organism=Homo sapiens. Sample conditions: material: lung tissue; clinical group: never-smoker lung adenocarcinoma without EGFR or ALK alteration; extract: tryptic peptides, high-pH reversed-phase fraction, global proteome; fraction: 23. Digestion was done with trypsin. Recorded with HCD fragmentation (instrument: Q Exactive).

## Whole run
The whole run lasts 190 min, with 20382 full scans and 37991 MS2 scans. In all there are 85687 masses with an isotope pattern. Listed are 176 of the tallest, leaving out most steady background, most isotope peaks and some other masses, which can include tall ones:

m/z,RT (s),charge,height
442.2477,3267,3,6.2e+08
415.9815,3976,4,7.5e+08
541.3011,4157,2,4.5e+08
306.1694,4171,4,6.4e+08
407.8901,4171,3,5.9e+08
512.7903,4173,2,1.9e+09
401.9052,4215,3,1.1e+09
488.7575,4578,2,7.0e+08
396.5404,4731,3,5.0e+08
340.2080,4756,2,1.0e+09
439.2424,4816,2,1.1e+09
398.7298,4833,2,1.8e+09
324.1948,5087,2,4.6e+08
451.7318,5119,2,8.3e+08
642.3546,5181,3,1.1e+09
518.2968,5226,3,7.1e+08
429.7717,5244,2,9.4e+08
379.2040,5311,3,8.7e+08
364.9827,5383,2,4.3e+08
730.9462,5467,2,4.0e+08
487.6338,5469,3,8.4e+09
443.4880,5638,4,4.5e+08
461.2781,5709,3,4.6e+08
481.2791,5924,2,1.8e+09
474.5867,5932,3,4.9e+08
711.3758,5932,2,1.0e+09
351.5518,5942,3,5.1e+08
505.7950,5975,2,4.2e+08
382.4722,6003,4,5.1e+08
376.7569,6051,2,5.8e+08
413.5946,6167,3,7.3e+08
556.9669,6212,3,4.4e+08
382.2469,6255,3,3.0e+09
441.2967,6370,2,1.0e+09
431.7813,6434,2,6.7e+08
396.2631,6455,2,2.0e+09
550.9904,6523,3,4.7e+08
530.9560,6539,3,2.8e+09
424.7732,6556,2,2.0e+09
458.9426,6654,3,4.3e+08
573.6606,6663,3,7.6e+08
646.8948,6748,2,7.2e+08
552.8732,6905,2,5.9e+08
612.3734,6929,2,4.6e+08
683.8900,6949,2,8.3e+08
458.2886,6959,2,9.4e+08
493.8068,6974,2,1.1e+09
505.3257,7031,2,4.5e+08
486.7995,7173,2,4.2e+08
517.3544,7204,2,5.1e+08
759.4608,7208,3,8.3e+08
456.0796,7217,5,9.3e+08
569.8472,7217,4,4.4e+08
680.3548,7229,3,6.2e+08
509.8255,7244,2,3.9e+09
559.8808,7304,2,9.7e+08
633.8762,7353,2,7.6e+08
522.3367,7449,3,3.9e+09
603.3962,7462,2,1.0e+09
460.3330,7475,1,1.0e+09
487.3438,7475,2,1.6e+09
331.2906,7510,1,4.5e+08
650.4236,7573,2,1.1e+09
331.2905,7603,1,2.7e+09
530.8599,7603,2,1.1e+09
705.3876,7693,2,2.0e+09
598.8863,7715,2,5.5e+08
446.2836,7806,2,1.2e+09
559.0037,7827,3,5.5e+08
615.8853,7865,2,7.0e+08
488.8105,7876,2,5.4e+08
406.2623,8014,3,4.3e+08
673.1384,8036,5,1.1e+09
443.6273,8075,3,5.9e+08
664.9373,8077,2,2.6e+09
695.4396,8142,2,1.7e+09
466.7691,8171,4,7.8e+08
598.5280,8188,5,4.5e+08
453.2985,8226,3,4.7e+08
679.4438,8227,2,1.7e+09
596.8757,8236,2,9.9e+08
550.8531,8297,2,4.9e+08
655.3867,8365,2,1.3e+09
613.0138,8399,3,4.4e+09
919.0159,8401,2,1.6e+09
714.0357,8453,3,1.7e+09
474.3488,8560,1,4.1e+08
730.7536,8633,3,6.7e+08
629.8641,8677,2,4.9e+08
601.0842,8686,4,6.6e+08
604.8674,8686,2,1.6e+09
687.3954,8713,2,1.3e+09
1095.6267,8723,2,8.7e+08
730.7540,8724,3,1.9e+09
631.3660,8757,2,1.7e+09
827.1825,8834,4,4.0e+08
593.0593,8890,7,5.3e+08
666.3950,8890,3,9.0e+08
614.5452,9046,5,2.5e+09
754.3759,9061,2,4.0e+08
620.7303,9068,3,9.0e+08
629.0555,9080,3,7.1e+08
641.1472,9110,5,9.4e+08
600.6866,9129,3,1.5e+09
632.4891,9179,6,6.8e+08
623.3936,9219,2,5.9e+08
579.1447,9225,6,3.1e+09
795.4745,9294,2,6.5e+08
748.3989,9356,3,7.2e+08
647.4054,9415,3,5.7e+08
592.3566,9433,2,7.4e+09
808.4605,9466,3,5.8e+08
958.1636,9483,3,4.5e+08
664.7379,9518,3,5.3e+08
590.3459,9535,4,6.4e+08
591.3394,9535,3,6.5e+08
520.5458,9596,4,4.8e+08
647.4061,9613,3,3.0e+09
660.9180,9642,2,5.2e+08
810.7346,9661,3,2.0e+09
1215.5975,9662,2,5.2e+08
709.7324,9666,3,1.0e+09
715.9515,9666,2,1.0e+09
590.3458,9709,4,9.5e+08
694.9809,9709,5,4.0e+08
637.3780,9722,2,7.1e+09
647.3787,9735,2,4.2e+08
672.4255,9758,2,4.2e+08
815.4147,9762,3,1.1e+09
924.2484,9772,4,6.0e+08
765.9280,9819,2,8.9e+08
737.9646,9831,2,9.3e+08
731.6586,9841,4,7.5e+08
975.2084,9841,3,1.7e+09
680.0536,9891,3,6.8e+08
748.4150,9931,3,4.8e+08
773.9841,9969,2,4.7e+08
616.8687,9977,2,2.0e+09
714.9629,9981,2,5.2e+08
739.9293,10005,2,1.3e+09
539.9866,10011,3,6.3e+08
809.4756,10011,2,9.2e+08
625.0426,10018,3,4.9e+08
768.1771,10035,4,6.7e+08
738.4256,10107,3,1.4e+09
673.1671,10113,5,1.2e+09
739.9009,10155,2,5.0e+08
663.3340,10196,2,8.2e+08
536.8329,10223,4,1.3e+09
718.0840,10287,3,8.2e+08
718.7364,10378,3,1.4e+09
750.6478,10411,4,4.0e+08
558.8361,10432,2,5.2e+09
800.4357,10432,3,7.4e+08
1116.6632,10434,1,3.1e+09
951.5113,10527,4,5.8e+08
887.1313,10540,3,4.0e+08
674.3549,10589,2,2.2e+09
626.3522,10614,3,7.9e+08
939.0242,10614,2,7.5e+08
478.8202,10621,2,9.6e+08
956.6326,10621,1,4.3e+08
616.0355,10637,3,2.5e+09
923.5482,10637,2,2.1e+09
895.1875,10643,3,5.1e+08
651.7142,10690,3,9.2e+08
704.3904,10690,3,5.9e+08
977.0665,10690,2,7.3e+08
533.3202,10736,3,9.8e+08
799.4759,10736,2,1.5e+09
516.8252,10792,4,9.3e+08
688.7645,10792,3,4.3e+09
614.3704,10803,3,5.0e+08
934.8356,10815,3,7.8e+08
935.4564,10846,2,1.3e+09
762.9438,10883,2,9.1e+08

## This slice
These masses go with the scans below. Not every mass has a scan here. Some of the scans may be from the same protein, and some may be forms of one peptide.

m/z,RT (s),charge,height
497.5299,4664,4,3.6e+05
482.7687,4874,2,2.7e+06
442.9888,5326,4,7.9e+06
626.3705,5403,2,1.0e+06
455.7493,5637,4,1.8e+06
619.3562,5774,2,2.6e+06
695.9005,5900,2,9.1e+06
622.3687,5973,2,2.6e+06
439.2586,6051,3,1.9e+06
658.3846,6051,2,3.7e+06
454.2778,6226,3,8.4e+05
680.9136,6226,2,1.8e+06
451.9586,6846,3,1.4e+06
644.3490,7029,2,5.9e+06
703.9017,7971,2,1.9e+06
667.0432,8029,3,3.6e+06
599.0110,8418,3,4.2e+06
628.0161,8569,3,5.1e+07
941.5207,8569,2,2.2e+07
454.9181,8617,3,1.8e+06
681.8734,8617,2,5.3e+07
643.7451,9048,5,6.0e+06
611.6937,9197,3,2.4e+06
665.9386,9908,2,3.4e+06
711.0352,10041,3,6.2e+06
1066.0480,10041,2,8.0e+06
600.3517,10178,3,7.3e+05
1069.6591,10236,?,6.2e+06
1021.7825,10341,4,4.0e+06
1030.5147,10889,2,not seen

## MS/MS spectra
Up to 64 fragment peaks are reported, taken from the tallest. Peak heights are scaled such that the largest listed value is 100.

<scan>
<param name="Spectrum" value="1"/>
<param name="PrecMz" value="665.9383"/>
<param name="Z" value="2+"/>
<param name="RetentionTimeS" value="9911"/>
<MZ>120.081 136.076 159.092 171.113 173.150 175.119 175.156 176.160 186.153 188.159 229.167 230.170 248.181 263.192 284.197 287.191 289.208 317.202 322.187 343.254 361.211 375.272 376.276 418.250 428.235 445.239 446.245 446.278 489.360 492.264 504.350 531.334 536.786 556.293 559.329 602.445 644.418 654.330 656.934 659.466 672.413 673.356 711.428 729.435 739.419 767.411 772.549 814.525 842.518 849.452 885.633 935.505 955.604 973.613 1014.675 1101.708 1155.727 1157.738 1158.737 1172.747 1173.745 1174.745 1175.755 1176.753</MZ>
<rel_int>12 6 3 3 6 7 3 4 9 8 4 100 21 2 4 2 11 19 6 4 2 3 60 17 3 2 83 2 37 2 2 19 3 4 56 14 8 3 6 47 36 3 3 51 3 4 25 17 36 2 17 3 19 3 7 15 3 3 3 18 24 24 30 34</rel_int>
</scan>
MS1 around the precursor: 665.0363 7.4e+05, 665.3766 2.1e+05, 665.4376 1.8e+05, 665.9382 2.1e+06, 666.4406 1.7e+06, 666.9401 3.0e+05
Fragment annotation: 376.276 -> y1 +K(tmt), 489.360 -> y2 +L, 602.445 -> y3 +L, 659.466 -> y4 +G, 772.549 -> y5 +L, 885.633 -> y6 +L, 1014.675 -> y7 +E, 317.202 -> b1 +(tmt)-S, 446.245 -> b2 +E, 559.329 -> b3 +L, 672.413 -> b4 +L, 729.435 -> b5 +G, 842.518 -> b6 +L, 955.604 -> b7 +L, 428.235 -> b2-H2O, 711.428 -> b5-H2O, 289.208 -> a1, 418.250 -> a2, 531.334 -> a3, 644.418 -> a4, 814.525 -> a6, 656.934 -> precursor-H2O 2+, 171.113 -> internal-LG, 284.197 -> internal-LLG, 230.170 -> cleaved tag
Suggested sequence: (tmt)-SELLGLLK(tmt)
Confidence in the match: confident, 99%
From: Ras association domain-containing protein 4 (RASSF4, Q9H2L5)

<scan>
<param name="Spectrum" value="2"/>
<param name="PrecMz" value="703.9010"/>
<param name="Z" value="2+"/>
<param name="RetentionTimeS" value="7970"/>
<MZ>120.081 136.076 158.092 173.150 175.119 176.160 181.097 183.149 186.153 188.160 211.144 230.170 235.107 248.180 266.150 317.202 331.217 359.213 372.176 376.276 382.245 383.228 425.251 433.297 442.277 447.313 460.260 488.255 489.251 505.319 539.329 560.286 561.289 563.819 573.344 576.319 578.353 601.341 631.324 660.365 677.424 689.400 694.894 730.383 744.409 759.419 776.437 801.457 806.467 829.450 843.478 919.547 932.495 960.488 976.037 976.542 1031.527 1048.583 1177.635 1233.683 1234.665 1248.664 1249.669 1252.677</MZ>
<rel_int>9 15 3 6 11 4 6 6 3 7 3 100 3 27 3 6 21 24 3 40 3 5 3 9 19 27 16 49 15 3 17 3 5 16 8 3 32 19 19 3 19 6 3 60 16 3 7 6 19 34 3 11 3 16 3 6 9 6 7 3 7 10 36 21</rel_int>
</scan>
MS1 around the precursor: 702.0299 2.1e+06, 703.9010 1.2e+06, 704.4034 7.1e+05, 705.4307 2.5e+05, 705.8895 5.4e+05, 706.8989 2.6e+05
Fragment annotation: 376.276 -> y1 +K(tmt), 447.313 -> y2 +A, 578.353 -> y3 +M, 677.424 -> y4 +V, 806.467 -> y5 +E, 919.547 -> y6 +I, 1048.583 -> y7 +E, 359.213 -> b1 +(tmt)-E, 488.255 -> b2 +E, 601.341 -> b3 +I, 730.383 -> b4 +E, 829.450 -> b5 +V, 960.488 -> b6 +M, 1031.527 -> b7 +A, 331.217 -> a1, 460.260 -> a2, 573.344 -> a3, 801.457 -> a5, 932.495 -> a6, 694.894 -> precursor-H2O 2+, 372.176 -> internal-EIE, 230.170 -> cleaved tag
Suggested sequence: (tmt)-EEIEVMAK(tmt)
Confidence in the match: confident, 99%
From: CAAX prenyl protease 1 homolog (ZMPSTE24, O75844)

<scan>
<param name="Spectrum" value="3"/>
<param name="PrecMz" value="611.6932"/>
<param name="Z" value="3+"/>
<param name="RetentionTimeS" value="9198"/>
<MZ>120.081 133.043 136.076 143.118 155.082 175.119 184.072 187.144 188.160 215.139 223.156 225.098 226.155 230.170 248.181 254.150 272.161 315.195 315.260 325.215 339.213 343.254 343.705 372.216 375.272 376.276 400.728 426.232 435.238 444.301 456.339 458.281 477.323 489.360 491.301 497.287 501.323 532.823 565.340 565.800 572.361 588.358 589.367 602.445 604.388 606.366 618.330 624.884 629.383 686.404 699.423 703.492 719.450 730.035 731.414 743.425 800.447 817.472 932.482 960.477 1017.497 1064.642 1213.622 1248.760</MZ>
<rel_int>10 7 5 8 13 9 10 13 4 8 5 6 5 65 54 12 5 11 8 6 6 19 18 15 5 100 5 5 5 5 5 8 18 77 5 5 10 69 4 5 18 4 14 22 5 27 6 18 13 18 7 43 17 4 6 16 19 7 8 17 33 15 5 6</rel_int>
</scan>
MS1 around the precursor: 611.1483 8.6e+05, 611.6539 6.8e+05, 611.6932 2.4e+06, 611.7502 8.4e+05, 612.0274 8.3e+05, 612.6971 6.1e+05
Fragment annotation: 376.276 -> y1 +K(tmt), 489.360 -> y2 +L, 602.445 -> y3 +L, 703.492 -> y4 +T, 343.254 -> b1 +(tmt)-L, 444.301 -> b2 +T, 501.323 -> b3 +G, 572.361 -> b4 +A, 629.383 -> b5 +G, 686.404 -> b6 +G, 743.425 -> b7 +G, 800.447 -> b8 +G, 960.477 -> b9 +C(cam), 1017.497 -> b10 +G, 565.340 -> y9-H2O 2+, 1213.622 -> b12-H2O, 315.260 -> a1, 932.482 -> a9, 187.144 -> internal-IT-CO, 215.139 -> internal-IT, 254.150 -> internal-GIT-H2O, 272.161 -> internal-GIT, 133.043 -> imm. C(cam), 230.170 -> cleaved tag
Suggested sequence: (tmt)-LTGAGGGGC(cam)GITLLK(tmt)
Confidence in the match: confident, 99%
From: Mevalonate kinase (MVK, Q03426)

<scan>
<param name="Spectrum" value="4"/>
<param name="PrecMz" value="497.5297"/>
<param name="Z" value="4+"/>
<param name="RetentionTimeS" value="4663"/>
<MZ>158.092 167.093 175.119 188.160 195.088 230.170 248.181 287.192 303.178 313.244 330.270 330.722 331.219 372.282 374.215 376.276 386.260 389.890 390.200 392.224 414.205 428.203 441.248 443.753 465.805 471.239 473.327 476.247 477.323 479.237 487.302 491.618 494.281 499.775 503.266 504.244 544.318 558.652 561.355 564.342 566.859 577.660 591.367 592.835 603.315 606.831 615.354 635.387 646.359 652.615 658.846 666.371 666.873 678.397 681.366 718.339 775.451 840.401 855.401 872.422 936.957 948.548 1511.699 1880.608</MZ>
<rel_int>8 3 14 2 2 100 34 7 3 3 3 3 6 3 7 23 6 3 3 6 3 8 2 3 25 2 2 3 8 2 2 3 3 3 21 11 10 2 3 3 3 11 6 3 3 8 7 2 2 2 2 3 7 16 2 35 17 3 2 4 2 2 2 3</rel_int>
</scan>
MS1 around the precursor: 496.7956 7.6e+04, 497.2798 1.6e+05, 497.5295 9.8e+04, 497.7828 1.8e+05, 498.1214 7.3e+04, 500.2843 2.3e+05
Fragment annotation: 376.276 -> y1 +K(tmt), 477.323 -> y2 +T, 591.367 -> y3 +N, 678.397 -> y4 +S, 775.451 -> y5 +P, 566.859 -> y6 2+ +K(tmt), 635.387 -> y7 2+ +H, 390.200 -> b1 +(tmt)-C(cam), 504.244 -> b2 +N, 603.315 -> b3 +V, 718.339 -> b4 +D, 855.401 -> b5 +H, 428.203 -> b5 2+, 606.831 -> b6 2+ +K(tmt), 646.359 -> b7-H2O 2+, 476.247 -> a2, 230.170 -> cleaved tag
Suggested sequence: (tmt)-C(cam)NVDHK(tmt)PSNTK(tmt)
Confidence in the match: confident, 99%
From: Immunoglobulin heavy constant gamma 4 (IGHG4, P01861) (or a close relative)

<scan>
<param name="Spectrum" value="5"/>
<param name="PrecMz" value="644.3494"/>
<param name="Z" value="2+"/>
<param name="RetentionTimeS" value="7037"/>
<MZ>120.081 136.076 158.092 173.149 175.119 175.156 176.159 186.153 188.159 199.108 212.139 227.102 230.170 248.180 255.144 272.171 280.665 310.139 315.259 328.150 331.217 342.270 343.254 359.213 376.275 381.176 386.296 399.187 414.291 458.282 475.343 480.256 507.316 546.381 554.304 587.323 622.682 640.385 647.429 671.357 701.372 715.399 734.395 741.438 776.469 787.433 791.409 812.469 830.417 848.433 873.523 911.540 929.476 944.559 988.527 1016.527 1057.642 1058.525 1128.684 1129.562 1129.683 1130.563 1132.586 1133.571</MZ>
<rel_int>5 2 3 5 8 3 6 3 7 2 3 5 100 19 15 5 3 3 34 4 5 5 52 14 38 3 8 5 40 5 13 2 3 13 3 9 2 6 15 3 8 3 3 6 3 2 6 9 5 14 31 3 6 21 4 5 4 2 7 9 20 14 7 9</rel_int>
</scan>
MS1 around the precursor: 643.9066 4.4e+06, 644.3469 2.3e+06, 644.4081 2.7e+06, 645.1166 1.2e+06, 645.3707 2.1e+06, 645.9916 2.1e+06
Fragment annotation: 175.119 -> y1 +R, 272.171 -> y2 +P, 554.304 -> y6, 701.372 -> y7 +F, 830.417 -> y8 +E, 929.476 -> y9 +V, 359.213 -> b1 +(tmt)-E, 458.282 -> b2 +V, 587.323 -> b3 +E, 734.395 -> b4 +F, 791.409 -> b5 +G, 848.433 -> b6 +G, 1016.527 -> b8 +PA, 158.092 -> y1-NH3, 255.144 -> y2-NH3, 480.256 -> y5-NH3, 331.217 -> a1, 988.527 -> a8, 120.081 -> imm. F, 230.170 -> cleaved tag
Suggested sequence: (tmt)-EVEFGGPAPR
Confidence in the match: confident, 99%
From: YLP motif-containing protein 1 (YLPM1, P49750)

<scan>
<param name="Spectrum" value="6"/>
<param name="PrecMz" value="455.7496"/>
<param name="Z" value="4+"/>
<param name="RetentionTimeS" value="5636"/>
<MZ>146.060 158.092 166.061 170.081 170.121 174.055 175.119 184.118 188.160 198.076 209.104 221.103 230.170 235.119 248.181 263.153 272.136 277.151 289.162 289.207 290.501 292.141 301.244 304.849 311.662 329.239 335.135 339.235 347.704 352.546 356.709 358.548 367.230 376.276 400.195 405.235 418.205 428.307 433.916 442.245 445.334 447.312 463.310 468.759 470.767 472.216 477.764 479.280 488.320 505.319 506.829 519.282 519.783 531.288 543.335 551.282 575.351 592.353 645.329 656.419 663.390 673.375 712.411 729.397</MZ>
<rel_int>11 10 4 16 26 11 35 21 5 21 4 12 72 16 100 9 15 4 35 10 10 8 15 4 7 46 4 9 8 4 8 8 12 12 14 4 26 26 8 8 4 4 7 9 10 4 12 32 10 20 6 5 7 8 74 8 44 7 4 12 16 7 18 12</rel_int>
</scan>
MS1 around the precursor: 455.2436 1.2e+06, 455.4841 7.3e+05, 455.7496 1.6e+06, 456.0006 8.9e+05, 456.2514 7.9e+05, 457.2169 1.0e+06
Fragment annotation: none made
Suggested sequence: no confident match

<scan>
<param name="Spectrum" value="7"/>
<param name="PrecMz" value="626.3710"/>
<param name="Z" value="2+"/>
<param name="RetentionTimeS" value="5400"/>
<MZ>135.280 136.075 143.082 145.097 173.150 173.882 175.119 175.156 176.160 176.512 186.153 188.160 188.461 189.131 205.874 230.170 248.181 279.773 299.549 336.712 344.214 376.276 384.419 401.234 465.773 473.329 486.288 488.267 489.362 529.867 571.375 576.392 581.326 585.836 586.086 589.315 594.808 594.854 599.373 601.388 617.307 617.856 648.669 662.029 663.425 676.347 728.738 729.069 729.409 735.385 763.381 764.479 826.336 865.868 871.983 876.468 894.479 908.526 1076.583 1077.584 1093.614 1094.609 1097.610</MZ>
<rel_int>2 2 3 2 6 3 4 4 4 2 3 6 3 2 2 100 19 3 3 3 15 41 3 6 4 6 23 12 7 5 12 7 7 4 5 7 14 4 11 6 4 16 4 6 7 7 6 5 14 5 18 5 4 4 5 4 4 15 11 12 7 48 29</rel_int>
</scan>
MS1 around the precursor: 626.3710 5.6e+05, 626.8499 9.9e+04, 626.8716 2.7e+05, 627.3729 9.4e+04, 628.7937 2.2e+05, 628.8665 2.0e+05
Fragment annotation: 376.276 -> y1 +K(tmt), 489.362 -> y2 +L, 576.392 -> y3 +S, 663.425 -> y4 +S, 764.479 -> y5 +T, 908.526 -> y7 +GS, 344.214 -> b1 +(tmt)-N, 401.234 -> b2 +G, 488.267 -> b3 +S, 589.315 -> b4 +T, 676.347 -> b5 +S, 763.381 -> b6 +S, 876.468 -> b7 +L, 735.385 -> a6, 617.856 -> precursor-NH3 2+, 230.170 -> cleaved tag
Suggested sequence: (tmt)-NGSTSSLK(tmt)
Confidence in the match: confident, 99%
From: Protein mono-ADP-ribosyltransferase PARP14 (PARP14, Q460N5)

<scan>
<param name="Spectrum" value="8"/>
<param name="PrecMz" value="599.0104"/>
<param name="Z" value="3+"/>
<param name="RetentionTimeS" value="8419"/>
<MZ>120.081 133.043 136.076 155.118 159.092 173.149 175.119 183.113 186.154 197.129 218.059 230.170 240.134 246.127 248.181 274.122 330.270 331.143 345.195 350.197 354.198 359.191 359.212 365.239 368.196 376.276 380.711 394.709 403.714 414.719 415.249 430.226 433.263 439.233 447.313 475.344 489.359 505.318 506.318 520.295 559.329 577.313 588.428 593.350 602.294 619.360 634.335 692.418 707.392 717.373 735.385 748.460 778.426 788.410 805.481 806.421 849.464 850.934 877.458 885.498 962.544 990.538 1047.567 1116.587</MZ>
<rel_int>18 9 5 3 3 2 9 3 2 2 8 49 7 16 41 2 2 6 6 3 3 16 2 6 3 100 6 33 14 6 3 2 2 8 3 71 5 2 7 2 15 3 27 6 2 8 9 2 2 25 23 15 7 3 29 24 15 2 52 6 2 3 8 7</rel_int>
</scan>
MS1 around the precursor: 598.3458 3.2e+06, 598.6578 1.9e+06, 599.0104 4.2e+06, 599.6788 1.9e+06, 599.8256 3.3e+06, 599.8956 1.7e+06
Fragment annotation: 376.276 -> y1 +K(tmt), 475.344 -> y2 +V, 588.428 -> y3 +L, 748.460 -> y4 +C(cam), 805.481 -> y5 +G, 634.335 -> b4, 735.385 -> b5 +T, 806.421 -> b6 +A, 877.458 -> b7 +A, 990.538 -> b8 +L, 1047.567 -> b9 +G, 717.373 -> b5-H2O, 788.410 -> b6-H2O, 778.426 -> a6, 962.544 -> a8, 218.059 -> internal-GC(cam), 246.127 -> internal-C(cam)L-CO, 274.122 -> internal-C(cam)L, 133.043 -> imm. C(cam), 230.170 -> cleaved tag
Suggested sequence: (tmt)-TSESTAALGC(cam)LVK(tmt)
Confidence in the match: probable, 90%
From: Immunoglobulin heavy constant gamma 4 (IGHG4, P01861) (or a close relative)

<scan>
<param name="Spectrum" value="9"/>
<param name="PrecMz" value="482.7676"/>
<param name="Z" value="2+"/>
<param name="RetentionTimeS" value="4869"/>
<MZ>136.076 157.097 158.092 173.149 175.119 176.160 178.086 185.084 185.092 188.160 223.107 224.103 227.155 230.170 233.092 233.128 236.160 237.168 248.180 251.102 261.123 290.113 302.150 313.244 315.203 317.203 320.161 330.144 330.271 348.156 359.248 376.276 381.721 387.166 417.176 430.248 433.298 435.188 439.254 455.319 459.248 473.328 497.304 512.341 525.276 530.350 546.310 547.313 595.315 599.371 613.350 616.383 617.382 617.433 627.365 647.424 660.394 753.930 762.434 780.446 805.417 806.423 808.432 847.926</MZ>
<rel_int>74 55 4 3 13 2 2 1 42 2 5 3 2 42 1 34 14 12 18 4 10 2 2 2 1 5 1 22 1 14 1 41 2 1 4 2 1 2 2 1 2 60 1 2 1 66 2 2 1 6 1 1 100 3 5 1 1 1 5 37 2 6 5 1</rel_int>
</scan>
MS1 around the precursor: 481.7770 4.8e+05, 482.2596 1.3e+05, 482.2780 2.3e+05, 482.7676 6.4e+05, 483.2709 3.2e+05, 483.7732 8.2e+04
Fragment annotation: 376.276 -> y1 +K(tmt), 473.328 -> y2 +P, 530.350 -> y3 +G, 617.382 -> y4 +S, 780.446 -> y5 +Y, 439.254 -> y6 2+ +P, 185.092 -> b2 +SP, 348.156 -> b3 +Y, 435.188 -> b4 +S, 359.248 -> y1-NH3, 455.319 -> y2-H2O, 512.341 -> y3-H2O, 599.371 -> y4-H2O, 762.434 -> y5-H2O, 381.721 -> y5-H2O 2+, 430.248 -> y6-H2O 2+, 330.144 -> b3-H2O, 417.176 -> b4-H2O, 157.097 -> a2, 320.161 -> a3, 223.107 -> internal-YS-CO, 233.092 -> internal-YS-H2O, 233.128 -> internal-PY-CO, 251.102 -> internal-YS, 261.123 -> internal-PY, 136.076 -> imm. Y, 230.170 -> cleaved tag
Suggested sequence: SPYSGPK(tmt)
Confidence in the match: confident, 99%
From: RNA-binding protein 39 (RBM39, Q14498)

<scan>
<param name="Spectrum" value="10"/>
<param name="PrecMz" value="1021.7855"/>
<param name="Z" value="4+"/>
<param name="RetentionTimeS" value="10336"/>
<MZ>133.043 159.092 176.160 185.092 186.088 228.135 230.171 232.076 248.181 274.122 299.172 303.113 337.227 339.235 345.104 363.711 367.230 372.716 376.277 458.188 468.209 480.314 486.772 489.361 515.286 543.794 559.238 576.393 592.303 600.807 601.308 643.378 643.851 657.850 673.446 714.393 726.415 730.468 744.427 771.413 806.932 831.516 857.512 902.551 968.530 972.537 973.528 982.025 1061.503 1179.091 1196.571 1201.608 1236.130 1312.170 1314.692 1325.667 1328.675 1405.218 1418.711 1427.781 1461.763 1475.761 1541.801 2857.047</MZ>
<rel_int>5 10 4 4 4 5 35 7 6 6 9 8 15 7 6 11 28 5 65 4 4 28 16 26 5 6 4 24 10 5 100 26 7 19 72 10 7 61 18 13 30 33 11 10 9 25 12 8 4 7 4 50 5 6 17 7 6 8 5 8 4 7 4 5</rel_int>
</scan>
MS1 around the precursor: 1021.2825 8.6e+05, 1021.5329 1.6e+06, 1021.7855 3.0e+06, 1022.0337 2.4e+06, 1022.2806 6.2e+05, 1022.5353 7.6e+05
Fragment annotation: 376.277 -> y1 +K(tmt), 489.361 -> y2 +I, 576.393 -> y3 +S, 673.446 -> y4 +P, 337.227 -> y4 2+, 730.468 -> y5 +G, 831.516 -> y6 +T, 902.551 -> y7 +A, 982.025 -> y15 2+, 1179.091 -> y18 2+ +C(cam)FS, 367.230 -> b1 +(tmt)-H, 480.314 -> b2 +L, 643.378 -> b3 +Y, 744.427 -> b4 +T, 372.716 -> b4 2+, 857.512 -> b5 +L, 972.537 -> b6 +D, 486.772 -> b6 2+, 515.286 -> b7 2+ +G, 543.794 -> b8 2+ +G, 1201.608 -> b9 +D, 601.308 -> b9 2+, 1314.692 -> b10 +I, 657.850 -> b10 2+, 1427.781 -> b11 +I, 714.393 -> b11 2+, 771.413 -> b12 2+ +N, 806.932 -> b13 2+ +A, 1325.667 -> b21 2+, 1418.711 -> b22 2+ +W, 726.415 -> b4-H2O, 363.711 -> b4-H2O 2+, 592.303 -> b9-H2O 2+, 339.235 -> a1, 185.092 -> internal-SP, 186.088 -> internal-NA, 228.135 -> internal-IN, 232.076 -> internal-C(cam)A, 274.122 -> internal-LC(cam), 299.172 -> internal-INA, 303.113 -> internal-C(cam)AA, 345.104 -> internal-DGGD, 133.043 -> imm. C(cam), 159.092 -> imm. W, 230.171 -> cleaved tag
Suggested sequence: (tmt)-HLYTLDGGDIINALC(cam)FSPNRYWLC(cam)AATGPSIK(tmt) isolated at M+2
Confidence in the match: confident, 99%
From: Small ribosomal subunit protein RACK1 (RACK1, P63244)

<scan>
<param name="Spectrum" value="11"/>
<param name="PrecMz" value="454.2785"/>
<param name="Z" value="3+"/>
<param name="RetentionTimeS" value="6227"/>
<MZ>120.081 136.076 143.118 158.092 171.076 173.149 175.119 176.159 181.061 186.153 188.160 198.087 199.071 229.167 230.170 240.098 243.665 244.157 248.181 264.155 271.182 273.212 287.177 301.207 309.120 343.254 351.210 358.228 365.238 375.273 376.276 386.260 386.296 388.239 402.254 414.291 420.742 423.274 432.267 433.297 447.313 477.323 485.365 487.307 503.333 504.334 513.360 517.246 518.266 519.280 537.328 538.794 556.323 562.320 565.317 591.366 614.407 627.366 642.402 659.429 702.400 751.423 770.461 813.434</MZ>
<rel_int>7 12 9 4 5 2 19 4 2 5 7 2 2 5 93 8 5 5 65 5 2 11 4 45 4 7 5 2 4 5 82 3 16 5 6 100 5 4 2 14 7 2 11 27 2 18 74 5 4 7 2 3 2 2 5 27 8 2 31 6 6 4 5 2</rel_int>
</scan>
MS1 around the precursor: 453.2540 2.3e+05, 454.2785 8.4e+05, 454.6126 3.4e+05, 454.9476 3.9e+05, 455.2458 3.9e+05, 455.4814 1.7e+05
Fragment annotation: 376.276 -> y1 +K(tmt), 504.334 -> y2 +Q, 591.366 -> y3 +S, 301.207 -> b1 +(tmt)-A, 414.291 -> b2 +L, 513.360 -> b3 +V, 642.402 -> b4 +E, 770.461 -> b5 +Q, 487.307 -> y2-NH3, 244.157 -> y2-NH3 2+, 702.400 -> y4-NH3, 351.210 -> y4-H2O 2+, 273.212 -> a1, 386.296 -> a2, 485.365 -> a3, 614.407 -> a4, 230.170 -> cleaved tag
Suggested sequence: (tmt)-ALVEQSQK(tmt)
Confidence in the match: confident, 99%
From: RAB6-interacting golgin (GORAB, Q5T7V8)

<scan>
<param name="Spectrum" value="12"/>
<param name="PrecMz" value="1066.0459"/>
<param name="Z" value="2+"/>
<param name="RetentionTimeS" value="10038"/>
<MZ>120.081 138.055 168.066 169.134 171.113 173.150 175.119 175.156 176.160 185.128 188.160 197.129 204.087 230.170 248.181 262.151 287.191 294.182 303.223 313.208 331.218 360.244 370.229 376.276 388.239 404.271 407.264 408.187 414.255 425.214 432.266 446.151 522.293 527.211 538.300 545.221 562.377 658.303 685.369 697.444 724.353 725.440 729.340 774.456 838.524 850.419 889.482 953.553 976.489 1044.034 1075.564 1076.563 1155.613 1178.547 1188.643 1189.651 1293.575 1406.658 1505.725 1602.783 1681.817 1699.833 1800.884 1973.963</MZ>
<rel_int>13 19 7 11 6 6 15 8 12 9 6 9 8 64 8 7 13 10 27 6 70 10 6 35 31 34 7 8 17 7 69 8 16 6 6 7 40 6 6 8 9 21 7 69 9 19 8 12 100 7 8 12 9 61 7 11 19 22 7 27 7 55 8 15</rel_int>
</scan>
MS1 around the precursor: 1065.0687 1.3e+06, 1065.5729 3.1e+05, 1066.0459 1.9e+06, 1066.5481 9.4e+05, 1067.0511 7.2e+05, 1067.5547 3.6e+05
Fragment annotation: 175.119 -> y1 +R, 262.151 -> y2 +S, 425.214 -> y3 +Y, 538.300 -> y4 +L, 685.369 -> y5 +F, 976.489 -> y8 +GSF, 1178.547 -> y10 +SD, 1293.575 -> y11 +D, 1406.658 -> y12 +L, 1505.725 -> y13 +V, 1602.783 -> y14 +P, 1699.833 -> y15 +P, 850.419 -> y15 2+, 1800.884 -> y16 +T, 331.218 -> b1 +(tmt)-T, 432.266 -> b2 +T, 725.440 -> b5 +PPV, 838.524 -> b6 +L, 953.553 -> b7 +D, 1155.613 -> b9 +SD, 408.187 -> y3-NH3, 1681.817 -> y15-H2O, 414.255 -> b2-H2O, 303.223 -> a1, 404.271 -> a2, 697.444 -> a5, 169.134 -> internal-PV-CO, 197.129 -> internal-PV, 294.182 -> internal-PPV, 407.264 -> internal-PPVL, 522.293 -> internal-PPVLD, 120.081 -> imm. F, 230.170 -> cleaved tag
Suggested sequence: (tmt)-TTPPVLDSDGSFFLYSR
Confidence in the match: confident, 99%
From: Immunoglobulin heavy constant gamma 4 (IGHG4, P01861)

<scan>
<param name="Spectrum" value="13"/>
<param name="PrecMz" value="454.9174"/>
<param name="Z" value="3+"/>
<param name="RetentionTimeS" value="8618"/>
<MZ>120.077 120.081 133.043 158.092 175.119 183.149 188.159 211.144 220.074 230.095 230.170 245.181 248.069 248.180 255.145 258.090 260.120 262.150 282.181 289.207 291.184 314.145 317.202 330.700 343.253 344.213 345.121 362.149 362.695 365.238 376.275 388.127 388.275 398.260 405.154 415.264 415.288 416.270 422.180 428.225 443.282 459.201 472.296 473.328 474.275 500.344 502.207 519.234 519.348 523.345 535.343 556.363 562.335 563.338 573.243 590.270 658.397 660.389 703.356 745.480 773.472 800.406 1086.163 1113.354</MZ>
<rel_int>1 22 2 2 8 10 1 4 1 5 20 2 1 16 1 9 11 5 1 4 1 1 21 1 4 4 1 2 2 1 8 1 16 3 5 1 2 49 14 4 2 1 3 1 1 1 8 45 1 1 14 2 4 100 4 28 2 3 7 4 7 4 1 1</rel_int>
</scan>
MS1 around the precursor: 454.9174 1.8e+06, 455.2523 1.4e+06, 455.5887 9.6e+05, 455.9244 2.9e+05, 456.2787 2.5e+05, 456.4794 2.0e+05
Fragment annotation: 175.119 -> y1 +R, 262.150 -> y2 +S, 422.180 -> y3 +C(cam), 519.234 -> y4 +P, 260.120 -> y4 2+, 590.270 -> y5 +A, 703.356 -> y6 +L, 800.406 -> y7 +P, 317.202 -> b1 +(tmt)-S, 416.270 -> b2 +V, 563.338 -> b3 +F, 660.389 -> b4 +P, 773.472 -> b5 +L, 158.092 -> y1-NH3, 405.154 -> y3-NH3, 502.207 -> y4-NH3, 573.243 -> y5-NH3, 398.260 -> b2-H2O, 289.207 -> a1, 388.275 -> a2, 535.343 -> a3, 745.480 -> a5, 183.149 -> internal-PL-CO, 211.144 -> internal-PL, 220.074 -> internal-C(cam)S-CO, 230.095 -> internal-PC(cam)-CO, 248.069 -> internal-C(cam)S, 258.090 -> internal-PC(cam), 282.181 -> internal-PLA, 345.121 -> internal-PC(cam)S, 120.081 -> imm. F, 133.043 -> imm. C(cam), 230.170 -> cleaved tag
Suggested sequence: (tmt)-SVFPLAPC(cam)SR
Confidence in the match: confident, 99%
From: Immunoglobulin heavy constant gamma 4 (IGHG4, P01861) (or a close relative)

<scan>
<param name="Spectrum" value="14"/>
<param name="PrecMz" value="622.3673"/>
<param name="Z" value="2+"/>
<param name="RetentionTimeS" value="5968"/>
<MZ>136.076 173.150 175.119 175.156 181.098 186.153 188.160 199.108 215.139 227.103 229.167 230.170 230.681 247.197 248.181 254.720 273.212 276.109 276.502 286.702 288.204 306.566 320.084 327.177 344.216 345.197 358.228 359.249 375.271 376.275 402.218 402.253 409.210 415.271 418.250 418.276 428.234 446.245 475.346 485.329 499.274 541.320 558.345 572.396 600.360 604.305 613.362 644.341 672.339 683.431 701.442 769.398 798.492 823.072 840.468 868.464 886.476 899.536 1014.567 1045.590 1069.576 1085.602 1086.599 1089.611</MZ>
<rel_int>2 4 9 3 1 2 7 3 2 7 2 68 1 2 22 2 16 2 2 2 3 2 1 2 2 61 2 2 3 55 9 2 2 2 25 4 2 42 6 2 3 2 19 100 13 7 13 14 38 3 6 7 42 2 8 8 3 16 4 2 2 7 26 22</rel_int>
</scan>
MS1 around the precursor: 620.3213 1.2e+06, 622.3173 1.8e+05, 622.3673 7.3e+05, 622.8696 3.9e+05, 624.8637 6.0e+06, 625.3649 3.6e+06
Fragment annotation: 376.275 -> y1 +K(tmt), 475.346 -> y2 +V, 572.396 -> y3 +P, 701.442 -> y4 +E, 798.492 -> y5 +P, 899.536 -> y6 +T, 345.197 -> b1 +(tmt)-D, 446.245 -> b2 +T, 672.339 -> b4 +PE, 769.398 -> b5 +P, 868.464 -> b6 +V, 359.249 -> y1-NH3, 683.431 -> y4-H2O, 428.234 -> b2-H2O, 418.250 -> a2, 644.341 -> a4, 840.468 -> a6, 613.362 -> precursor-H2O 2+, 181.098 -> internal-TP-H2O, 199.108 -> internal-TP, 227.103 -> internal-PE, 230.170 -> cleaved tag
Suggested sequence: (tmt)-DTPEPVK(tmt)
Confidence in the match: confident, 99%
From: YLP motif-containing protein 1 (YLPM1, P49750)

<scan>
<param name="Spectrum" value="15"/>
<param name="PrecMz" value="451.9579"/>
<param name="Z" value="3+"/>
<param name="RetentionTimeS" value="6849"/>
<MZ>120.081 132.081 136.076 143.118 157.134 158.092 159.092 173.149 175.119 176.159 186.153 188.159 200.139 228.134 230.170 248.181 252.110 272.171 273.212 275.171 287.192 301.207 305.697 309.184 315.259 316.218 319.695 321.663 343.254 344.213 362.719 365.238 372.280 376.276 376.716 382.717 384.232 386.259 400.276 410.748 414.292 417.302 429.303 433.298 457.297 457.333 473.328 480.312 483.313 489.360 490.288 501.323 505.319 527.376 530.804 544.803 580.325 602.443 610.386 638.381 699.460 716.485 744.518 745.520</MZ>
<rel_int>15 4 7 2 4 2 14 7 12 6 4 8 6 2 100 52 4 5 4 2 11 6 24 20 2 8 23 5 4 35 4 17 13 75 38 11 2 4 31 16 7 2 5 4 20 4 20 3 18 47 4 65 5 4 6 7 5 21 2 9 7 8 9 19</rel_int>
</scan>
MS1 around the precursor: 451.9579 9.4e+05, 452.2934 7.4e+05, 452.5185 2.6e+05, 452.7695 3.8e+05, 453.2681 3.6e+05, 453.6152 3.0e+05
Fragment annotation: 376.276 -> y1 +K(tmt), 489.360 -> y2 +L, 602.443 -> y3 +L, 716.485 -> y4 +N, 287.192 -> b1 +(tmt)-G, 400.276 -> b2 +L, 501.323 -> b3 +T, 638.381 -> b4 +H, 319.695 -> b4 2+, 376.716 -> b5 2+ +N, 699.460 -> y4-NH3, 483.313 -> b3-H2O, 372.280 -> a2, 473.328 -> a3, 610.386 -> a4, 200.139 -> internal-NL-CO, 228.134 -> internal-NL, 252.110 -> internal-HN, 230.170 -> cleaved tag
Suggested sequence: (tmt)-GLTHNLLK(tmt)
Confidence in the match: confident, 99%
From: Protein mono-ADP-ribosyltransferase PARP14 (PARP14, Q460N5)

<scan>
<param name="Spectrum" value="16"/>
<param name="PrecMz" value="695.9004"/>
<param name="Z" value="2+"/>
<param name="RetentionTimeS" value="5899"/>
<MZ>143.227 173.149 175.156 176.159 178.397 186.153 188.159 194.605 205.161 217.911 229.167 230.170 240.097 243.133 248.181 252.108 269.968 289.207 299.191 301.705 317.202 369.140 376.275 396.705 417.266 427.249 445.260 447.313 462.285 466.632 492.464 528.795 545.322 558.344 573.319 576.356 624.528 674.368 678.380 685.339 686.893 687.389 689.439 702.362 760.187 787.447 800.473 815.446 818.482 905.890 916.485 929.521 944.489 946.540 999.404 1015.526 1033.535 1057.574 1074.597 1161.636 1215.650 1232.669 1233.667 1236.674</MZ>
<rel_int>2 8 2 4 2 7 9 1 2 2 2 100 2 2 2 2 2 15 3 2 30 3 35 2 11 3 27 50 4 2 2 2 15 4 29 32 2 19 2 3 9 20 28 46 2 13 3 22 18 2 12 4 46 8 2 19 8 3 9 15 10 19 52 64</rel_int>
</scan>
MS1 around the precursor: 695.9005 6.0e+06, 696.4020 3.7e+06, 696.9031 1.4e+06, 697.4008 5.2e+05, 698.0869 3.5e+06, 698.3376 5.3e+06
Fragment annotation: 376.275 -> y1 +K(tmt), 447.313 -> y2 +A, 576.356 -> y3 +E, 689.439 -> y4 +L, 818.482 -> y5 +E, 946.540 -> y6 +Q, 1074.597 -> y7 +Q, 317.202 -> b1 +(tmt)-S, 445.260 -> b2 +Q, 573.319 -> b3 +Q, 702.362 -> b4 +E, 815.446 -> b5 +L, 944.489 -> b6 +E, 1015.526 -> b7 +A, 558.344 -> y3-H2O, 800.473 -> y5-H2O, 929.521 -> y6-NH3, 1057.574 -> y7-NH3, 528.795 -> y7-H2O 2+, 427.249 -> b2-H2O, 685.339 -> b4-NH3, 289.207 -> a1, 417.266 -> a2, 545.322 -> a3, 674.368 -> a4, 787.447 -> a5, 686.893 -> precursor-H2O 2+, 687.389 -> precursor-NH3 2+, 243.133 -> internal-EL, 230.170 -> cleaved tag
Suggested sequence: (tmt)-SQQELEAK(tmt)
Confidence in the match: confident, 99%
From: Cytoskeleton-associated protein 5 (CKAP5, Q14008)

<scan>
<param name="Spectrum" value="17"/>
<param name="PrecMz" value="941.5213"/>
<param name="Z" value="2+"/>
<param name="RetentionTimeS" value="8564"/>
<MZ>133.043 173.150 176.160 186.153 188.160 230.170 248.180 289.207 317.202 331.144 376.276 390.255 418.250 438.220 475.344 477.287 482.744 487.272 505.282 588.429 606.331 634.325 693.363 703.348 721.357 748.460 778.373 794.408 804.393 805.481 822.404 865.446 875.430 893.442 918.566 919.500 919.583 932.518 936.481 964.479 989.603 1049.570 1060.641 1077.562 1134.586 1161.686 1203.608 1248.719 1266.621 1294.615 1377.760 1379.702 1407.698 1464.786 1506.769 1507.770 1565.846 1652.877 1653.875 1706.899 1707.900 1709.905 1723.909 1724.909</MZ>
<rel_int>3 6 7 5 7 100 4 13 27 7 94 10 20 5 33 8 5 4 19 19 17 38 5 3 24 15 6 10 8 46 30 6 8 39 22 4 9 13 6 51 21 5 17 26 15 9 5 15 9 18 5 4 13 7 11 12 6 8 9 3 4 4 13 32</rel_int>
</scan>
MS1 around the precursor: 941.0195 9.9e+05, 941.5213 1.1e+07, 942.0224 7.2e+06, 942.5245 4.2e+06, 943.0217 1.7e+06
Compared with scan 8, the neutral mass is about 87.02 Da heavier. Shared peaks include scan 8's y1, y2, y3, y4 and y5. Moved by the same mass: scan 8's b4 to 721.357 (b5 here), b5 to 822.404 (b6 here), b6 to 893.442 (b7 here), b7 to 964.479 (b8 here), b8 to 1077.562 (b9 here).
Fragment annotation: 376.276 -> y1 +K(tmt), 475.344 -> y2 +V, 588.429 -> y3 +L, 748.460 -> y4 +C(cam), 805.481 -> y5 +G, 918.566 -> y6 +L, 989.603 -> y7 +A, 1060.641 -> y8 +A, 1161.686 -> y9 +T, 1248.719 -> y10 +S, 1377.760 -> y11 +E, 1464.786 -> y12 +S, 1565.846 -> y13 +T, 317.202 -> b1 +(tmt)-S, 418.250 -> b2 +T, 505.282 -> b3 +S, 634.325 -> b4 +E, 721.357 -> b5 +S, 822.404 -> b6 +T, 893.442 -> b7 +A, 964.479 -> b8 +A, 1077.562 -> b9 +L, 1134.586 -> b10 +G, 1294.615 -> b11 +C(cam), 1407.698 -> b12 +L, 1506.769 -> b13 +V, 487.272 -> b3-H2O, 703.348 -> b5-H2O, 804.393 -> b6-H2O, 875.430 -> b7-H2O, 289.207 -> a1, 390.255 -> a2, 477.287 -> a3, 606.331 -> a4, 693.363 -> a5, 794.408 -> a6, 865.446 -> a7, 936.481 -> a8, 1049.570 -> a9, 1266.621 -> a11, 1379.702 -> a12, 932.518 -> precursor-H2O 2+, 331.144 -> internal-LGC(cam), 133.043 -> imm. C(cam), 230.170 -> cleaved tag, 1507.770 -> b13 isotope
Suggested sequence: (tmt)-STSESTAALGC(cam)LVK(tmt)
Confidence in the match: confident, 99%
From: Immunoglobulin heavy constant gamma 4 (IGHG4, P01861) (or a close relative)

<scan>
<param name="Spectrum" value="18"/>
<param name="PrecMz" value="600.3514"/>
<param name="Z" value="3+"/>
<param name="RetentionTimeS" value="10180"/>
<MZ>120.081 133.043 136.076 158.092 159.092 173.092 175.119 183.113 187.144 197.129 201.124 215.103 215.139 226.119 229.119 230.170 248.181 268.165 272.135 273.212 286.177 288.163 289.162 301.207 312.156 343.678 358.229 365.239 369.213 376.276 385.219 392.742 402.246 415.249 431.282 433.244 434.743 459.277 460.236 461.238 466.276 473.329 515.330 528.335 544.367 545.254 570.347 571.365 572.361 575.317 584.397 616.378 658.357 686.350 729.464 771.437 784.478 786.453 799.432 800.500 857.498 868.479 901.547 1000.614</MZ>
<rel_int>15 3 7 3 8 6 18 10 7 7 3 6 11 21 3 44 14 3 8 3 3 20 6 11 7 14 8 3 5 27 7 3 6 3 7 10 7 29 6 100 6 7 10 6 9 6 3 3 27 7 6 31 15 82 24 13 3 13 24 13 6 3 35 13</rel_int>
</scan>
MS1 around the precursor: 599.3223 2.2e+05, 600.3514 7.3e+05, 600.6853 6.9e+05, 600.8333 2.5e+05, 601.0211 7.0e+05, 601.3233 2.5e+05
Fragment annotation: 175.119 -> y1 +R, 289.162 -> y2 +N, 402.246 -> y3 +L, 515.330 -> y4 +L, 616.378 -> y5 +T, 729.464 -> y6 +L, 365.239 -> y6 2+, 800.500 -> y7 +A, 901.547 -> y8 +T, 1000.614 -> y9 +V, 301.207 -> b1 +(tmt)-A, 461.238 -> b2 +C(cam), 686.350 -> b4 +PQ, 799.432 -> b5 +I, 158.092 -> y1-NH3, 272.135 -> y2-NH3, 385.219 -> y3-NH3, 273.212 -> a1, 433.244 -> a2, 658.357 -> a4, 771.437 -> a5, 173.092 -> internal-TA, 183.113 -> internal-VT-H2O, 187.144 -> internal-LT-CO, 197.129 -> internal-LT-H2O, 201.124 -> internal-VT, 215.139 -> internal-LT, 226.119 -> internal-PQ, 268.165 -> internal-TAL-H2O, 286.177 -> internal-TAL, 133.043 -> imm. C(cam), 230.170 -> cleaved tag
Suggested sequence: (tmt)-AC(cam)PQIVTALTLLNR
Confidence in the match: confident, 99%
From: Unhealthy ribosome biogenesis protein 2 homolog (URB2, Q14146)

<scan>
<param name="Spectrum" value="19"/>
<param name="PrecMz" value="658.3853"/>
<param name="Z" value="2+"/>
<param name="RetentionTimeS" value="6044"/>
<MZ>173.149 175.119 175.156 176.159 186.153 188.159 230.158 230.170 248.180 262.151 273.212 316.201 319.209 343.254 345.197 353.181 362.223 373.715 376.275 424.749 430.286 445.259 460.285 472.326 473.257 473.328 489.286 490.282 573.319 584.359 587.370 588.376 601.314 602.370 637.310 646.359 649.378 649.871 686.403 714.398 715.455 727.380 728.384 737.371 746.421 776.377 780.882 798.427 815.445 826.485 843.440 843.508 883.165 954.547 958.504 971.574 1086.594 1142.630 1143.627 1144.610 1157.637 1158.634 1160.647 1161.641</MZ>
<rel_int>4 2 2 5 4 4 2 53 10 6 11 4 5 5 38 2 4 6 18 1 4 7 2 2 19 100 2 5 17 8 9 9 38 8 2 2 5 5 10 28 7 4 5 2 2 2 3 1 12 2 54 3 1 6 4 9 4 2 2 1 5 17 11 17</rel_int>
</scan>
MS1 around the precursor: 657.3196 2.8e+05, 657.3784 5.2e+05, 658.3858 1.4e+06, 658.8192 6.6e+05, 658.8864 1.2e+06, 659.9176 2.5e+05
Fragment annotation: 376.275 -> y1 +K(tmt), 473.328 -> y2 +P, 602.370 -> y3 +E, 715.455 -> y4 +L, 843.508 -> y5 +Q, 971.574 -> y6 +Q, 345.197 -> b1 +(tmt)-D, 473.257 -> b2 +Q, 601.314 -> b3 +Q, 714.398 -> b4 +L, 843.440 -> b5 +E, 584.359 -> y3-H2O, 826.485 -> y5-NH3, 954.547 -> y6-NH3, 445.259 -> a2, 573.319 -> a3, 686.403 -> a4, 815.445 -> a5, 649.378 -> precursor-H2O 2+, 649.871 -> precursor-NH3 2+, 230.170 -> cleaved tag
Suggested sequence: (tmt)-DQQLEPK(tmt)
Confidence in the match: confident, 99%
From: Stromal membrane-associated protein 1 (SMAP1, Q8IYB5)

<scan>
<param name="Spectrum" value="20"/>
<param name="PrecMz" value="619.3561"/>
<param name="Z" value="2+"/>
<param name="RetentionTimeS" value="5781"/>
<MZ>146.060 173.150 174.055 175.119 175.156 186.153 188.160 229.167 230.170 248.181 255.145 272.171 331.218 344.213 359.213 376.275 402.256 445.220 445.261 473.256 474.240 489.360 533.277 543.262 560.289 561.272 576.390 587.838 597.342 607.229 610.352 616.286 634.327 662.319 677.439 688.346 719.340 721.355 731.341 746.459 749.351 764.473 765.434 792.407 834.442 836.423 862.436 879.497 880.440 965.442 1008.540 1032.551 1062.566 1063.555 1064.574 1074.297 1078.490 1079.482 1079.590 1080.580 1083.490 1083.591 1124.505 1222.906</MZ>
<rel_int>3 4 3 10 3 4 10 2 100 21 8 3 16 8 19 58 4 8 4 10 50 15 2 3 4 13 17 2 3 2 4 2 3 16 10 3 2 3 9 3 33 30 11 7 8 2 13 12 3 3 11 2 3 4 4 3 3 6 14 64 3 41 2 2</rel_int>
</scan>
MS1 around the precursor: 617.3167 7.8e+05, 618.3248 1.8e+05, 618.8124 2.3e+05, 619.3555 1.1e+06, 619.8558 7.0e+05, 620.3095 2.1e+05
Fragment annotation: 376.275 -> y1 +K(tmt), 489.360 -> y2 +I, 576.390 -> y3 +S, 677.439 -> y4 +T, 764.473 -> y5 +S, 879.497 -> y6 +D, 359.213 -> b1 +(tmt)-E, 474.240 -> b2 +D, 561.272 -> b3 +S, 662.319 -> b4 +T, 749.351 -> b5 +S, 862.436 -> b6 +I, 746.459 -> y5-H2O, 543.262 -> b3-H2O, 731.341 -> b5-H2O, 331.218 -> a1, 533.277 -> a3, 634.327 -> a4, 721.355 -> a5, 834.442 -> a6, 610.352 -> precursor-H2O 2+, 230.170 -> cleaved tag
Suggested sequence: (tmt)-EDSTSIK(tmt)
Confidence in the match: confident, 99%
From: Oxidation resistance protein 1 (OXR1, Q8N573)

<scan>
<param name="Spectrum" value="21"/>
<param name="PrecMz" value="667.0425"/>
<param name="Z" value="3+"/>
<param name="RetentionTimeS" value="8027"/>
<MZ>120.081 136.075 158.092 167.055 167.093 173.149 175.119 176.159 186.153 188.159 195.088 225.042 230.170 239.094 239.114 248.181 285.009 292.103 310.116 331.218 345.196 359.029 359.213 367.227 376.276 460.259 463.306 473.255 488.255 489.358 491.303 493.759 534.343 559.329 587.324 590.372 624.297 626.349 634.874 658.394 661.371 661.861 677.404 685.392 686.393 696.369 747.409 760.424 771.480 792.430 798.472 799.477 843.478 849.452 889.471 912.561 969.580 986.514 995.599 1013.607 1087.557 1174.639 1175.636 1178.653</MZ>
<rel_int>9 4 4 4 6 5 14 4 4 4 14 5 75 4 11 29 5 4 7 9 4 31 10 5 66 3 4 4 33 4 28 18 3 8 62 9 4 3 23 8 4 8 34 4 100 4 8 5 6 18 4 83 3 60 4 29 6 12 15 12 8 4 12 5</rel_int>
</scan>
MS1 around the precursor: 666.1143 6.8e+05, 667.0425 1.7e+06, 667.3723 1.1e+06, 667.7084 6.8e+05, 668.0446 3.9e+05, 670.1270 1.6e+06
Fragment annotation: 376.276 -> y1 +K(tmt), 491.303 -> y2 +D, 590.372 -> y3 +V, 677.404 -> y4 +S, 792.430 -> y5 +D, 849.452 -> y6 +G, 986.514 -> y7 +H, 493.759 -> y7 2+, 1087.557 -> y8 +T, 359.213 -> b1 +(tmt)-E, 488.255 -> b2 +E, 587.324 -> b3 +V, 686.393 -> b4 +V, 799.477 -> b5 +L, 912.561 -> b6 +L, 1013.607 -> b7 +T, 661.861 -> b10 2+ +HGD, 995.599 -> b7-H2O, 696.369 -> b11-H2O 2+, 331.218 -> a1, 460.259 -> a2, 559.329 -> a3, 658.394 -> a4, 771.480 -> a5, 661.371 -> precursor-NH3 3+, 167.093 -> internal-HG-CO, 195.088 -> internal-HG, 239.114 -> internal-TH, 310.116 -> internal-HGD, 230.170 -> cleaved tag
Suggested sequence: (tmt)-EEVVLLTHGDSVDK(tmt)
Confidence in the match: confident, 99%
From: GMP synthase [glutamine-hydrolyzing] (GMPS, P49915)

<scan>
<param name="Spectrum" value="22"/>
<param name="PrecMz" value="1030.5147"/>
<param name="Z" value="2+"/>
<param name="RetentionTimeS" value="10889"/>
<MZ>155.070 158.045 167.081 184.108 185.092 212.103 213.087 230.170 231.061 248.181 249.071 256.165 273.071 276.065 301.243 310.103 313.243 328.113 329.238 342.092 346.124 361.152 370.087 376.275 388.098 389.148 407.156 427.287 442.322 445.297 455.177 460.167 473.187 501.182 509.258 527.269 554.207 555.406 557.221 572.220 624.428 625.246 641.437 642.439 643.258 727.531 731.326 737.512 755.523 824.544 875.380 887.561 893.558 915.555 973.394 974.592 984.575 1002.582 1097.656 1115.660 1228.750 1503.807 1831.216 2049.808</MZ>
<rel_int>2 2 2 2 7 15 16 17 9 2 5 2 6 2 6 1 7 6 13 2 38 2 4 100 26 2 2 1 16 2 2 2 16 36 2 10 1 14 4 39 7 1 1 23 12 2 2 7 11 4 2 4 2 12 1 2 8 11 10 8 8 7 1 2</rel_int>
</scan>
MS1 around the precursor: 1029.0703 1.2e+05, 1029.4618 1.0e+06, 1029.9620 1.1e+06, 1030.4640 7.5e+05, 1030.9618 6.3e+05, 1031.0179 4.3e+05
Fragment annotation: 249.071 -> y2 +DD, 346.124 -> y3 +P, 460.167 -> y4 +N, 557.221 -> y5 +P, 329.238 -> b1 +(tmt)-V, 442.322 -> b2 +L, 555.406 -> b3 +L, 642.439 -> b4 +S, 755.523 -> b5 +I, 915.555 -> b6 +C(cam), 1002.582 -> b7 +S, 1115.660 -> b8 +L, 1228.750 -> b9 +L, 1503.807 -> b11 +C(cam)D, 231.061 -> y2-H2O, 328.113 -> y3-H2O, 624.428 -> b4-H2O, 737.512 -> b5-H2O, 984.575 -> b7-H2O, 1097.656 -> b8-H2O, 301.243 -> a1, 727.531 -> a5, 887.561 -> a6, 974.592 -> a7, 361.152 -> internal-SIC(cam), 389.148 -> internal-LC(cam)D, 230.170 -> cleaved tag
Suggested sequence: (tmt)-VLLSIC(cam)SLLC(cam)DPNPDD
Confidence in the match: confident, 99%
From: Ubiquitin-conjugating enzyme E2 D1 (UBE2D1, P51668) (or a close relative)

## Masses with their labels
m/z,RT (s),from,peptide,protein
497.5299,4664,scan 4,(tmt)-C(cam)NVDHK(tmt)PSNTK(tmt),IGHG4 (or a close relative)
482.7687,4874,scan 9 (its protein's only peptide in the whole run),SPYSGPK(tmt),RBM39 (rests on one peptide)
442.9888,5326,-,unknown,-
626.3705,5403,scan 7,(tmt)-NGSTSSLK(tmt),PARP14
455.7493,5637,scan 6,unknown,-
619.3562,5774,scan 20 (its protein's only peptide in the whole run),(tmt)-EDSTSIK(tmt),OXR1 (rests on one peptide)
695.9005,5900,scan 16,(tmt)-SQQELEAK(tmt),CKAP5
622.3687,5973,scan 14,(tmt)-DTPEPVK(tmt),YLPM1
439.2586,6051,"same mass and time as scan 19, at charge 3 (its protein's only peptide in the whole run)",(tmt)-DQQLEPK(tmt),SMAP1 (rests on one peptide)
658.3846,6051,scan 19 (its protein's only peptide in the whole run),(tmt)-DQQLEPK(tmt),SMAP1 (rests on one peptide)
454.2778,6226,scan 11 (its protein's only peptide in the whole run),(tmt)-ALVEQSQK(tmt),GORAB (rests on one peptide)
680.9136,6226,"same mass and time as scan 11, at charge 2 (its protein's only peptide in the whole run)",(tmt)-ALVEQSQK(tmt),GORAB (rests on one peptide)
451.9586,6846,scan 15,(tmt)-GLTHNLLK(tmt),PARP14
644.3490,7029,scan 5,(tmt)-EVEFGGPAPR,YLPM1
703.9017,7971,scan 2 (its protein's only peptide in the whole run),(tmt)-EEIEVMAK(tmt),ZMPSTE24 (rests on one peptide)
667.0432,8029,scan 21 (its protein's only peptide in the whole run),(tmt)-EEVVLLTHGDSVDK(tmt),GMPS (rests on one peptide)
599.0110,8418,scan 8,(tmt)-TSESTAALGC(cam)LVK(tmt),IGHG4 (or a close relative)
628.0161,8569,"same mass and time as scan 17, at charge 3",(tmt)-STSESTAALGC(cam)LVK(tmt),IGHG4 (or a close relative)
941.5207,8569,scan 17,(tmt)-STSESTAALGC(cam)LVK(tmt),IGHG4 (or a close relative)
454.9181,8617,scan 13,(tmt)-SVFPLAPC(cam)SR,IGHG4 (or a close relative)
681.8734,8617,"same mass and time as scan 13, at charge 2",(tmt)-SVFPLAPC(cam)SR,IGHG4 (or a close relative)
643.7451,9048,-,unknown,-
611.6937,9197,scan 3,(tmt)-LTGAGGGGC(cam)GITLLK(tmt),MVK
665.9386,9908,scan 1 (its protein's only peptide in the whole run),(tmt)-SELLGLLK(tmt),RASSF4 (rests on one peptide)
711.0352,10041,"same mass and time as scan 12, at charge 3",(tmt)-TTPPVLDSDGSFFLYSR,IGHG4
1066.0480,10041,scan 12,(tmt)-TTPPVLDSDGSFFLYSR,IGHG4
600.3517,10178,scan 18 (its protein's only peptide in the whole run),(tmt)-AC(cam)PQIVTALTLLNR,URB2 (rests on one peptide)
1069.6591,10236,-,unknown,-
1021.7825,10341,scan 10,(tmt)-HLYTLDGGDIINALC(cam)FSPNRYWLC(cam)AATGPSIK(tmt) isolated at M+2,RACK1
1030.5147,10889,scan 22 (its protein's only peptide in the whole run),(tmt)-VLLSIC(cam)SLLC(cam)DPNPDD,UBE2D1 (or a close relative) (rests on one peptide)

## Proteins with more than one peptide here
- Scans 4, 8, 12, 13 and 17: 5 peptides of Immunoglobulin heavy constant gamma 4 (IGHG4, P01861). These scans cover residues 7-30, 83-93 and 273-289 of its 396 residues. 4 of the peptides could also come from a close relative.
- Scans 5 and 14: 2 peptides of YLP motif-containing protein 1 (YLPM1, P49750). These scans cover residues 325-331 and 1858-1867 of its 2146 residues.
- Scans 7 and 15: 2 peptides of Protein mono-ADP-ribosyltransferase PARP14 (PARP14, Q460N5). These scans cover residues 616-623 and 1099-1106 of its 1801 residues.